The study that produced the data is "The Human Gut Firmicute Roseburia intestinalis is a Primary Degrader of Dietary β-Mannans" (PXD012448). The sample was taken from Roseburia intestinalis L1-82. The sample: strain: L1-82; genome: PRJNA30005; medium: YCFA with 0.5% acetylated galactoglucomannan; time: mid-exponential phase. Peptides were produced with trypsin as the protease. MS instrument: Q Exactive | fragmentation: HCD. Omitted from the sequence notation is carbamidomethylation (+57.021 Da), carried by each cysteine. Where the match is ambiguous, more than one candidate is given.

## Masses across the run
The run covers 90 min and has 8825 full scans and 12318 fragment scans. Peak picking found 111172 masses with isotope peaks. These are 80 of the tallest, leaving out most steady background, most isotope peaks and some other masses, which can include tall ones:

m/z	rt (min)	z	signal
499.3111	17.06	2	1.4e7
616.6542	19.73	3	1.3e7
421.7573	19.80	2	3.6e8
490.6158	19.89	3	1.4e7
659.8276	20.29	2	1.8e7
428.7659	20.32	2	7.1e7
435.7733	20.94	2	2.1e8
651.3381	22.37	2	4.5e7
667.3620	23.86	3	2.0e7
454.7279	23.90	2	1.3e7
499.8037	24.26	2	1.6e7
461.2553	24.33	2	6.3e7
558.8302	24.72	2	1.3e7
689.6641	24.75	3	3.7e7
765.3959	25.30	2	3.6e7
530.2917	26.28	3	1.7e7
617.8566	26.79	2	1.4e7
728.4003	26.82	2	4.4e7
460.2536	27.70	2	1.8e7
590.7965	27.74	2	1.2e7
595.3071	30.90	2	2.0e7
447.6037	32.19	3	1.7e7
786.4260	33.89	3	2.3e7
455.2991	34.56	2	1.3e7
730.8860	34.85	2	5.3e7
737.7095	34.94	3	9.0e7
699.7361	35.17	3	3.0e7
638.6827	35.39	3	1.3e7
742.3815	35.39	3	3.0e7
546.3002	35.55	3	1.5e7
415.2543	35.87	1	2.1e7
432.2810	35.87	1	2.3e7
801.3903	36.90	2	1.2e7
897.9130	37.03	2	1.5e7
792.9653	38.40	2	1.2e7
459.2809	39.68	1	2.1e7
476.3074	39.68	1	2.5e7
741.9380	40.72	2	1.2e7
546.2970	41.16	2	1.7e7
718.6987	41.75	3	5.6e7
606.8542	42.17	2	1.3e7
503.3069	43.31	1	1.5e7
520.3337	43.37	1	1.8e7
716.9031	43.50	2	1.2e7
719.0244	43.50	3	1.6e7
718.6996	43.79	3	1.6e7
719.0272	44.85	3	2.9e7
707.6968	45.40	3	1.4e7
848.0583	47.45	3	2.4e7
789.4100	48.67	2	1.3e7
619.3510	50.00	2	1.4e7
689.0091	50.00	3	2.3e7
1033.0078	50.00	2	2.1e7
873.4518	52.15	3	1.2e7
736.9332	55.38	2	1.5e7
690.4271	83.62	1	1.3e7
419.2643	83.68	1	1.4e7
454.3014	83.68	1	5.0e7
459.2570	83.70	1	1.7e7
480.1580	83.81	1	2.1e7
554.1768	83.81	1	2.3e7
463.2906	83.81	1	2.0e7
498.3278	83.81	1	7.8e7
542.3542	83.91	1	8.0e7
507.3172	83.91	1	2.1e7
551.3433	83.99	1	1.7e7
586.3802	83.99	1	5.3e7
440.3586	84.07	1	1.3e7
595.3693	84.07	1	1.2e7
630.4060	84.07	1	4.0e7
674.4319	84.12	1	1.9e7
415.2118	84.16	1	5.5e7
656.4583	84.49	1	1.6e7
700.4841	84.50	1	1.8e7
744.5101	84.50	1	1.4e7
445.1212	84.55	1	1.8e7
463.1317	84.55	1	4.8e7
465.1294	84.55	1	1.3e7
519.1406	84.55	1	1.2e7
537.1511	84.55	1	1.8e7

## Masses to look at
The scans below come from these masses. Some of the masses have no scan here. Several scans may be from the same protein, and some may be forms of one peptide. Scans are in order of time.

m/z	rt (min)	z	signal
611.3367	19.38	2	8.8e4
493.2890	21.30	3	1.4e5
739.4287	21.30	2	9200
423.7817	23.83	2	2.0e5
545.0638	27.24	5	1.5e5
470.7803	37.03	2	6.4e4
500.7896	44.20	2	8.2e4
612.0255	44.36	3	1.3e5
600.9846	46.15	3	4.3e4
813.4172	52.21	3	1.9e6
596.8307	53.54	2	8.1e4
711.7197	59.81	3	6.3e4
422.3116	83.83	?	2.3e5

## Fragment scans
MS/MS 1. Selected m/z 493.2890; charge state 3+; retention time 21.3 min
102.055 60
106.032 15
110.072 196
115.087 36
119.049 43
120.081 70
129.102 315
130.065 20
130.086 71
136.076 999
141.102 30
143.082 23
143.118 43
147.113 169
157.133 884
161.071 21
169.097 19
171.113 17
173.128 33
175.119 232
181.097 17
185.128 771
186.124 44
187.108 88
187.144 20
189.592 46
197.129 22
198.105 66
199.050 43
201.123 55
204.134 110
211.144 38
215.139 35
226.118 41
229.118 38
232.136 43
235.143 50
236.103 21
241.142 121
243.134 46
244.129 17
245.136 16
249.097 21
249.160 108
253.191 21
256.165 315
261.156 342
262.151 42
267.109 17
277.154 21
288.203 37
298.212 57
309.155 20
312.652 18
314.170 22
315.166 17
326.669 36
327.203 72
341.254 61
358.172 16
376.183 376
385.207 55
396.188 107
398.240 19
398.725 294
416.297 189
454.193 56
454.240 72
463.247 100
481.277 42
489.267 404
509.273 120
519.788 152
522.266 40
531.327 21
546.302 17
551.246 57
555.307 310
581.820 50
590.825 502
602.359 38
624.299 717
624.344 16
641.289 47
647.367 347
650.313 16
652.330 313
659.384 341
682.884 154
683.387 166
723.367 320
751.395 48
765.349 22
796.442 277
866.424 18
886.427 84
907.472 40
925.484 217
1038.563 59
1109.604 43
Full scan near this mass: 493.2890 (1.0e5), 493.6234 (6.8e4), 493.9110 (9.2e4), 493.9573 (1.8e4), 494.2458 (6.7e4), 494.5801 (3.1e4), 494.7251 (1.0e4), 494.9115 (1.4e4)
Fragment assignments: 175.12 y(1); 288.20 y(2); 416.30 y(3); 531.33 y(4); 602.36 y(5); 659.38 y(6); 796.44 y(7); 398.73 y(7)^2; 925.48 y(8); 463.25 y(8)^2; 1038.56 y(9); 519.79 y(9)^2; 1109.60 y(10); 555.31 y(10)^2; 590.83 y(11)^2; 647.37 y(12)^2; 682.88 y(13)^2; 185.13 b(2); 298.21 b(3); 907.47 y(8)-18; 454.24 y(8)-18^2; 546.30 y(10)-18^2; 581.82 y(11)-18^2; 157.13 a(2); 115.09 internal AA-28; 143.08 internal AA; 215.14 internal IE-28; 243.13 internal IE; 244.13 internal DK; 249.10 internal EH-18; 256.17 internal AIA; 267.11 internal EH; 314.17 internal AIE; 315.17 internal ADK; 327.20 internal AIAA; 385.21 internal AAIE; 102.06 Imm-E; 110.07 Imm-H; 683.39 y(13)^2 13C
Putative IDs: {"LAIAAIEHGADKIR": "confident"}

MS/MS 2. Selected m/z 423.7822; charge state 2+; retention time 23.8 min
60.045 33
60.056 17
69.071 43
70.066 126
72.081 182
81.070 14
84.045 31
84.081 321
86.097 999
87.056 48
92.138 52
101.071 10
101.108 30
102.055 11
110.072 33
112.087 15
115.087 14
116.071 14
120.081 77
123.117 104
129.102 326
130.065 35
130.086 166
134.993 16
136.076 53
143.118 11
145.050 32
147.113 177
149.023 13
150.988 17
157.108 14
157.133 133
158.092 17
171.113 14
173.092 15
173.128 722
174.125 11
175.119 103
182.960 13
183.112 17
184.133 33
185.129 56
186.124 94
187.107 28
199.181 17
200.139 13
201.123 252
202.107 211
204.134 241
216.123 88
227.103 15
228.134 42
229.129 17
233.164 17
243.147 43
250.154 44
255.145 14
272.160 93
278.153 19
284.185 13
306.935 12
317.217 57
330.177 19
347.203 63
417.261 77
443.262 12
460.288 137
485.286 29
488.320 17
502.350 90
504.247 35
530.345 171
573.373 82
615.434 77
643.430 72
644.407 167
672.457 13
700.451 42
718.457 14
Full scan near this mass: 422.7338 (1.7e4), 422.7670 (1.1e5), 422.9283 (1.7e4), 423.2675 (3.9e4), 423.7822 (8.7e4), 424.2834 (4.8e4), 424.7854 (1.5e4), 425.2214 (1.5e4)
Fragment assignments: 147.11 y(1); 204.13 y(2); 317.22 y(3); 417.26 b(3); 530.35 b(4); 643.43 b(5); 700.45 b(6); 129.10 y(1)-18; 130.09 y(1)-17; 186.12 y(2)-18; 187.11 y(2)-17; 502.35 a(4); 615.43 a(5); 672.46 a(6); 84.08 Imm-K-17; 86.10 Imm-L/I; 101.11 Imm-K; 112.09 Imm-R-17; 120.08 Imm-F
Putative IDs: {"RLFILGK": "probable"}

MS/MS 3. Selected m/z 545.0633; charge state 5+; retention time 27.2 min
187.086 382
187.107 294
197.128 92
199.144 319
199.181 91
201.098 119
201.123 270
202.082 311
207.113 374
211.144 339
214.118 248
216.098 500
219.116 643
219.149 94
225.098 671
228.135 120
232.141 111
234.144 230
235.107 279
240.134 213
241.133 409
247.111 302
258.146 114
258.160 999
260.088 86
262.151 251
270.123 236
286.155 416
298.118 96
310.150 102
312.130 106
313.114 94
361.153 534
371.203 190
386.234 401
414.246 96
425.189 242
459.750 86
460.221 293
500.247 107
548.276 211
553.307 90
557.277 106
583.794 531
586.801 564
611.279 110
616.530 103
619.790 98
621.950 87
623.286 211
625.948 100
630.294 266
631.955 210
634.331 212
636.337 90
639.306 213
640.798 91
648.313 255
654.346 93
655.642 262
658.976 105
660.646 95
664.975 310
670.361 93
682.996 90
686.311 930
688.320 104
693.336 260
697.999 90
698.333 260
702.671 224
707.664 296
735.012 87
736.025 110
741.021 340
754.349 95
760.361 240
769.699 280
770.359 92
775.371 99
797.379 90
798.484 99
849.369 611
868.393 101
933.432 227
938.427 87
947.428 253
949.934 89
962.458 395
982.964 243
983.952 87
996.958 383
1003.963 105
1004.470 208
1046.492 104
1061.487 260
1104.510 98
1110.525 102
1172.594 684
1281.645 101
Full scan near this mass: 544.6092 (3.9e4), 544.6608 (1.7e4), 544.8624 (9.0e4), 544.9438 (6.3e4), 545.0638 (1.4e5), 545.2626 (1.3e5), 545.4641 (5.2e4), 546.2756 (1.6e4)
Fragment assignments: no assignments
Putative IDs: not identified
Some peaks fit a peptide that may have been co-isolated: NVM(+15.99)VPLLYGEEHSK (3+), giving 214.12 b(2); 234.14 y(2); 361.15 b(3); 371.20 y(3); 460.22 b(4); 500.25 y(4); 557.28 b(5); 670.36 b(6); 686.31 y(6); 849.37 y(7); 962.46 y(8); 1172.59 y(10)

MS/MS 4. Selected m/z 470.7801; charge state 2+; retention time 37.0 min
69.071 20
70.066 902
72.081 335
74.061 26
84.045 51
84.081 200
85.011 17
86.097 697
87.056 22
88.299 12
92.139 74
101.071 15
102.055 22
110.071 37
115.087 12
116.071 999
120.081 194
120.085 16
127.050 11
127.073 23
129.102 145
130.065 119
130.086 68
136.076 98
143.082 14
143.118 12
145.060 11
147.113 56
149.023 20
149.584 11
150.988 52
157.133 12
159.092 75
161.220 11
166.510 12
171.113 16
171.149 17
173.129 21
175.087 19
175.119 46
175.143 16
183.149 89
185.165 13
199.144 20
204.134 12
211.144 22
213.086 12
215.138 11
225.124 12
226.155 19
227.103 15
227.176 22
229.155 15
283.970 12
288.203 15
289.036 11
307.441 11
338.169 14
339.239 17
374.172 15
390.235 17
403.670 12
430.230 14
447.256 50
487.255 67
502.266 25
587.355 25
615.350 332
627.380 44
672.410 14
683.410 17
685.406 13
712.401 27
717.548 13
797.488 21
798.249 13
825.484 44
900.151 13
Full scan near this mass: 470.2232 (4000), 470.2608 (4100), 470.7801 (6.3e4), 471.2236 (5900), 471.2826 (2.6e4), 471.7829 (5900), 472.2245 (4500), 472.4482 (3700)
Fragment assignments: 116.07 y(1); 229.16 y(2); 226.16 b(2); 502.27 b(4); 615.35 b(5); 712.40 b(6); 825.48 b(7); 211.14 y(2)-18; 338.17 b(3)-17; 587.36 a(5); 797.49 a(7); 227.10 internal PE; 374.17 internal PEF; 487.26 internal PEFI; 70.07 Imm-P; 84.05 Imm-E-18; 84.08 Imm-K-17; 86.10 Imm-L/I; 102.06 Imm-E; 120.08 Imm-F
Putative IDs: {"KPEFIPIP": "confident"}

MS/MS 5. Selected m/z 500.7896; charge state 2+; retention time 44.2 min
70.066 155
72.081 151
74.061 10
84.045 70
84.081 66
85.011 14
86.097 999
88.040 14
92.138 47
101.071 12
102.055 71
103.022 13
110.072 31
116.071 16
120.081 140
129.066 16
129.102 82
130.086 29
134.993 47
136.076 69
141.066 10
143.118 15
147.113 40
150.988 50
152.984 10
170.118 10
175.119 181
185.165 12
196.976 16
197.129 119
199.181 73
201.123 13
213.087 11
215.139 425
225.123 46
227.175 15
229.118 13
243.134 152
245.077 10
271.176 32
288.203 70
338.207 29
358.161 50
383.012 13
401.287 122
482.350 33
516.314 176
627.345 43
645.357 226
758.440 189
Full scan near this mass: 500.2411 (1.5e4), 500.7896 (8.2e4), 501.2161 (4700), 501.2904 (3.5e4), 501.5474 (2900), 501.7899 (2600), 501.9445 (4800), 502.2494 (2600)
Fragment assignments: 175.12 y(1); 288.20 y(2); 401.29 y(3); 516.31 y(4); 645.36 y(5); 758.44 y(6); 243.13 b(2); 271.18 y(2)-17; 627.35 y(5)-18; 225.12 b(2)-18; 338.21 b(3)-18; 102.06 a(1); 215.14 a(2); 199.18 internal LL-28; 201.12 internal DI-28; 227.18 internal LL; 229.12 internal DI; 245.08 internal ED; 358.16 internal LED; 84.05 Imm-E-18; 86.10 Imm-L/I; 88.04 Imm-D
Putative IDs: {"ELLEDILR": "confident"}

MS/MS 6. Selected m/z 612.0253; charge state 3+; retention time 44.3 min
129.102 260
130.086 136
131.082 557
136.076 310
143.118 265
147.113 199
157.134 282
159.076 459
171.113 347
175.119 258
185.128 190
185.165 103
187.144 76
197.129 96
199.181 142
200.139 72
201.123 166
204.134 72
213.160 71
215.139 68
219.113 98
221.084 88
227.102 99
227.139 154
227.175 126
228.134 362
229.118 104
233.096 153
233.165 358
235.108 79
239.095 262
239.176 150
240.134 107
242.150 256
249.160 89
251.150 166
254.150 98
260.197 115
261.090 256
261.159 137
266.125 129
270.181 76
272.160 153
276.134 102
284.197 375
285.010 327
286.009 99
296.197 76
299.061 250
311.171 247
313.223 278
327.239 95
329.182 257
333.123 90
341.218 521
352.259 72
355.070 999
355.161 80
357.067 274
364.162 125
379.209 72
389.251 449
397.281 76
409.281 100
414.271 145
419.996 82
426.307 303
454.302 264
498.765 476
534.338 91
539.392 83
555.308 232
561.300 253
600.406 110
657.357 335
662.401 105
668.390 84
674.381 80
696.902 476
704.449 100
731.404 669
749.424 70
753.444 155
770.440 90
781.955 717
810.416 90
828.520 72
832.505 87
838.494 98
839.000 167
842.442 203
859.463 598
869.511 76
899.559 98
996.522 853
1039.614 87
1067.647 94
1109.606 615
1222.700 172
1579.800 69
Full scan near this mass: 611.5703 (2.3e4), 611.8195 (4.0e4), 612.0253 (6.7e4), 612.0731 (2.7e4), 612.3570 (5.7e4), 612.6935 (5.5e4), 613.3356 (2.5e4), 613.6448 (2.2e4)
Fragment assignments: 175.12 y(1); 389.25 y(3); 561.30 y(5); 674.38 y(6); 731.40 y(7); 859.46 y(8); 996.52 y(9); 498.77 y(9)^2; 1109.61 y(10); 555.31 y(10)^2; 1222.70 y(11); 668.39 y(12)^2; 696.90 y(13)^2; 753.44 y(14)^2; 781.96 y(15)^2; 838.49 y(16)^2; 159.08 b(2); 272.16 b(3); 329.18 b(4); 657.36 y(6)-17; 842.44 y(8)-17; 254.15 b(3)-18; 311.17 b(4)-18; 131.08 a(2); 143.12 internal IG-28; 157.13 internal AI-28; 171.11 internal IG; 185.13 internal AI; 187.14 internal TI-28; 197.13 internal TI-18; 199.18 internal LI-28; 215.14 internal TI; 227.18 internal LI; 228.13 internal GLG; 242.15 internal AIG; 251.15 internal LH; 266.13 internal HQ; 284.20 internal IGL; 341.22 internal IGLG; 379.21 internal LHQ; 397.28 internal LGLI; 839.00 y(16)^2 13C
Putative IDs: {"SAIGLGLILHQGIGDTIR": "confident"}

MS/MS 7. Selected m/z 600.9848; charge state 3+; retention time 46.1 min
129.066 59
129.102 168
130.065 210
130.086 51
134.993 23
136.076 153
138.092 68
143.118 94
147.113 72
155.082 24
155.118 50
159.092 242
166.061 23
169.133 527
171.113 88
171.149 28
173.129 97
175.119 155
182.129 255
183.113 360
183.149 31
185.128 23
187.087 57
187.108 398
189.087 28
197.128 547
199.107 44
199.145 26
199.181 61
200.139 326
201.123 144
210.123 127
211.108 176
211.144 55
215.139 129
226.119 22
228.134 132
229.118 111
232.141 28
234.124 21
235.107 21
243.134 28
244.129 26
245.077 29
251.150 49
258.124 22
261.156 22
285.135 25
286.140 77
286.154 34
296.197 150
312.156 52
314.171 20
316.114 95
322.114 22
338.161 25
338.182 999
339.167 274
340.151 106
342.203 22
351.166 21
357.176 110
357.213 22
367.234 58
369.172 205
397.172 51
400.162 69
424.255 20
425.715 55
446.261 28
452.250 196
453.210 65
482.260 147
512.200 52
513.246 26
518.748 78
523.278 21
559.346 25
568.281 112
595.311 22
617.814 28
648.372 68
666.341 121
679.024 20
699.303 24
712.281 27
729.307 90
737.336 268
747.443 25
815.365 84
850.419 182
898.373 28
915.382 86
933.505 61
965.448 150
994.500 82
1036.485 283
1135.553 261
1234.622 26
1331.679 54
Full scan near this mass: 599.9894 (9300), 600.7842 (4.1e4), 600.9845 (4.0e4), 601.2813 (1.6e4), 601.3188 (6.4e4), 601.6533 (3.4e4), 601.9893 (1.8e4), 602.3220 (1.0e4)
Fragment assignments: 175.12 y(1); 338.18 y(2); 453.21 y(3); 737.34 y(5); 369.17 y(5)^2; 850.42 y(6); 425.72 y(6)^2; 965.45 y(7); 1036.49 y(8); 518.75 y(8)^2; 1135.55 y(9); 568.28 y(9)^2; 1234.62 y(10); 617.81 y(10)^2; 1331.68 y(11); 666.34 y(11)^2; 482.26 y(12)^3; 228.13 b(2); 357.18 b(3); 210.12 b(2)-18; 211.11 b(2)-17; 339.17 b(3)-18; 340.15 b(3)-17; 452.25 b(4)-18; 648.37 b(6)-18; 747.44 b(7)-18; 933.51 b(9)-18; 200.14 a(2); 595.31 parent-17^3; 143.12 internal VA-28; 169.13 internal PV-28; 171.11 internal VA; 171.15 internal VV-28; 183.15 internal IP-28; 197.13 internal PV; 199.15 internal VV; 201.12 internal VE-28; 211.14 internal IP; 215.14 internal EI-28; 229.12 internal VE; 243.13 internal EI; 251.15 internal IH; 285.14 internal HF; 286.14 internal VAD; 296.20 internal PVV; 342.20 internal VEI; 367.23 internal PVVA; 400.16 internal HFD; 513.25 internal DIHF; 136.08 Imm-Y
Putative IDs: {"QVEIPVVADIHFDYR": "confident"}

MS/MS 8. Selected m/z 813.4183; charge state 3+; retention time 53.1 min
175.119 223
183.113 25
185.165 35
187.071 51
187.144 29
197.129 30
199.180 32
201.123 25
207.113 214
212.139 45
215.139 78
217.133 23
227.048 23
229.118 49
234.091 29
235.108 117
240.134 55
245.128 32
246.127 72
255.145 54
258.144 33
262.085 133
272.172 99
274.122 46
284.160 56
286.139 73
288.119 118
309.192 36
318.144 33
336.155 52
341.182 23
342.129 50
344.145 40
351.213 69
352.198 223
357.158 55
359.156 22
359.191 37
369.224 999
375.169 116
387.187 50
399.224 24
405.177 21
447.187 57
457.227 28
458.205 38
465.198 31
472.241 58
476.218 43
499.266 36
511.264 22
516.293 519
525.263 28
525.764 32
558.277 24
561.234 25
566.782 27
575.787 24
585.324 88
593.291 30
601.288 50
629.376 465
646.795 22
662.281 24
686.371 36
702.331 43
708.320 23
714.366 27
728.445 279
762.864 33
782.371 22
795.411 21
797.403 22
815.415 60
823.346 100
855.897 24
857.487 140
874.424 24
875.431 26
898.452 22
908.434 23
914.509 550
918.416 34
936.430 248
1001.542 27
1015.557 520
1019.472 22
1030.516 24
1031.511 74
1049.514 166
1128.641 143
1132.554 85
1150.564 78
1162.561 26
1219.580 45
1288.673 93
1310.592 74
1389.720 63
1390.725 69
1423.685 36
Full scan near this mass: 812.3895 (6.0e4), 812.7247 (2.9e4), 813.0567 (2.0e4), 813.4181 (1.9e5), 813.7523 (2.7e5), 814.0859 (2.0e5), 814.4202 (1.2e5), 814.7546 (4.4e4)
Fragment assignments: no assignments
Putative IDs: no reliable match

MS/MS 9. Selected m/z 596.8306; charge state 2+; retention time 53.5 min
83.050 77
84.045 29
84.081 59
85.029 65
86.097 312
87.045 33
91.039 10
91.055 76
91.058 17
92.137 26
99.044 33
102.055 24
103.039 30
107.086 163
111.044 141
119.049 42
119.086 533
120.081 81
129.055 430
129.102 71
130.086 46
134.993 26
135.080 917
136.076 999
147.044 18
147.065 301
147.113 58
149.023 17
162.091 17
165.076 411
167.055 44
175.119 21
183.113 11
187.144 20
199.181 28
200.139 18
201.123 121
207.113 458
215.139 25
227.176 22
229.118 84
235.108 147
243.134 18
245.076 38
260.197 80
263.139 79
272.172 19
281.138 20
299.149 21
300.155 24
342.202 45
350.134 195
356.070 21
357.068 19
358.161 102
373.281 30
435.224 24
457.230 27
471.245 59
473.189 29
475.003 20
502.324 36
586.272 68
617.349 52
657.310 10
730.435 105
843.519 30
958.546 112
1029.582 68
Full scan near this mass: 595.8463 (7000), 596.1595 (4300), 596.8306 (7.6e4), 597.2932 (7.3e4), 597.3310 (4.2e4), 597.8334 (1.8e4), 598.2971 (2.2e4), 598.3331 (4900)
Fragment assignments: 147.11 y(1); 260.20 y(2); 373.28 y(3); 502.32 y(4); 617.35 y(5); 730.44 y(6); 843.52 y(7); 958.55 y(8); 1029.58 y(9); 235.11 b(2); 350.13 b(3); 129.10 y(1)-18; 130.09 y(1)-17; 207.11 a(2); 300.16 internal ADI; 342.20 internal DII; 358.16 internal IDE; 457.23 internal DIID; 471.25 internal IIDE; 84.05 Imm-E-18; 84.08 Imm-K-17; 86.10 Imm-L/I; 102.06 Imm-E; 136.08 Imm-Y
Putative IDs: {"YADIIDEILK": "confident"}

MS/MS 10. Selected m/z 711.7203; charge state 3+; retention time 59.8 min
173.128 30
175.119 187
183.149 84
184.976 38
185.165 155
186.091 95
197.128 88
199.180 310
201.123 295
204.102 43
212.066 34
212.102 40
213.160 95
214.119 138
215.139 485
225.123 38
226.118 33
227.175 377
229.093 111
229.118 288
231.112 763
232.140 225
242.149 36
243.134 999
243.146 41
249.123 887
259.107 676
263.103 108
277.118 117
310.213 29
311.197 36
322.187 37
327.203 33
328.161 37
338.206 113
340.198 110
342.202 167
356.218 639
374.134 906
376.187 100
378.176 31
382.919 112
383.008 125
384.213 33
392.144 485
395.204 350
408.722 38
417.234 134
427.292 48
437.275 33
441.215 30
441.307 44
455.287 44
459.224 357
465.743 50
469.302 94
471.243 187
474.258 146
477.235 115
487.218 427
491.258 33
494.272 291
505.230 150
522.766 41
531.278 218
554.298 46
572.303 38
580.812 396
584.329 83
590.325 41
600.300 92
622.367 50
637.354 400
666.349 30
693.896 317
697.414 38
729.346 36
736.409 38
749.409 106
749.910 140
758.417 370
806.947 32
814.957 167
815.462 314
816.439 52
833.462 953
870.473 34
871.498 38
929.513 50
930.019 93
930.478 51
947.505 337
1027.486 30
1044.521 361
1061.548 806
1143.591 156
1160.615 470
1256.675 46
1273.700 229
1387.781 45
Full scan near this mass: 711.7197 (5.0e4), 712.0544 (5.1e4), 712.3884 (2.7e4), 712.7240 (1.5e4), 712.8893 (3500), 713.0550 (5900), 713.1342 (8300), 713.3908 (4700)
Fragment assignments: 175.12 y(1); 232.14 y(2); 395.20 y(3); 494.27 y(4); 622.37 y(5); 736.41 y(6); 833.46 y(7); 417.23 y(7)^2; 947.51 y(8); 474.26 y(8)^2; 1061.55 y(9); 531.28 y(9)^2; 1160.62 y(10); 580.81 y(10)^2; 1273.70 y(11); 637.35 y(11)^2; 693.90 y(12)^2; 758.42 y(13)^2; 814.96 y(14)^2; 871.50 y(15)^2; 277.12 b(2); 392.14 b(3); 505.23 b(4); 378.18 y(3)-17; 816.44 y(7)-17; 408.72 y(7)-17^2; 930.48 y(8)-17; 465.74 y(8)-17^2; 1044.52 y(9)-17; 522.77 y(9)-17^2; 1143.59 y(10)-17; 572.30 y(10)-17^2; 1256.68 y(11)-17; 749.41 y(13)-18^2; 749.91 y(13)-17^2; 259.11 b(2)-18; 374.13 b(3)-18; 487.22 b(4)-18; 600.30 b(5)-18; 729.35 b(6)-18; 249.12 a(2); 477.24 a(4); 185.17 internal LV-28; 199.18 internal LL-28; 201.12 internal DL-28; 212.10 internal NP; 213.16 internal LV; 214.12 internal VN; 215.14 internal LE-28; 225.12 internal LE-18; 227.18 internal LL; 229.09 internal NN; 229.12 internal DL; 243.13 internal LE; 243.15 internal NK; 263.10 internal FD; 327.20 internal LVN; 328.16 internal VNN; 338.21 internal LLE-18; 340.20 internal PNK; 342.20 internal DLL; 356.22 internal LLE; 376.19 internal FDL; 455.29 internal ELLV; 469.30 internal LLEL; 471.24 internal DLLE; 815.46 y(14)^2 13C
Putative IDs: {"EFDLLELLVNNPNKVYGR": "confident"}

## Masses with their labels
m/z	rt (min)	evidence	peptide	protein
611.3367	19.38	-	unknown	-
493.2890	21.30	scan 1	LAIAAIEHGADKIR	ispG
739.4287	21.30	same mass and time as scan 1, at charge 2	LAIAAIEHGADKIR	ispG
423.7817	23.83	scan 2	RLFILGK	Stage 0 sporulation protein A homolog (C7GEH6)
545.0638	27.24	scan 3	unknown	-
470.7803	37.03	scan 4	KPEFIPIP	hisK
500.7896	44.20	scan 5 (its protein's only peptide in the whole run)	ELLEDILR	Bacteriocin-type signal sequence (C7GCP7) (rests on one peptide)
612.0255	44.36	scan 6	SAIGLGLILHQGIGDTIR	ispG
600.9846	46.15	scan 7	QVEIPVVADIHFDYR	ispG
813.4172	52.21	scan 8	unknown	-
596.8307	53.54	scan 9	YADIIDEILK	hisK
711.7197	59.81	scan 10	EFDLLELLVNNPNKVYGR	Stage 0 sporulation protein A homolog (C7GEH6)
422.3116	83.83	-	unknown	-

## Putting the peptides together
- Scans 1, 6 and 7: 3 peptides of 4-hydroxy-3-methylbut-2-en-1-yl diphosphate synthase (flavodoxin) (ispG, C7GFY2). These scans cover residues 69-97 and 212-229 of its 350 residues.
- Scans 2 and 10: 2 peptides of Stage 0 sporulation protein A homolog (walR_4, C7GEH6). These scans cover residues 146-152 and 160-177 of its 230 residues.
- Scans 4 and 9: 2 peptides of Histidinol-phosphatase (hisK, C7GDN4). These scans cover residues 172-181 and 260-267 of its 267 residues.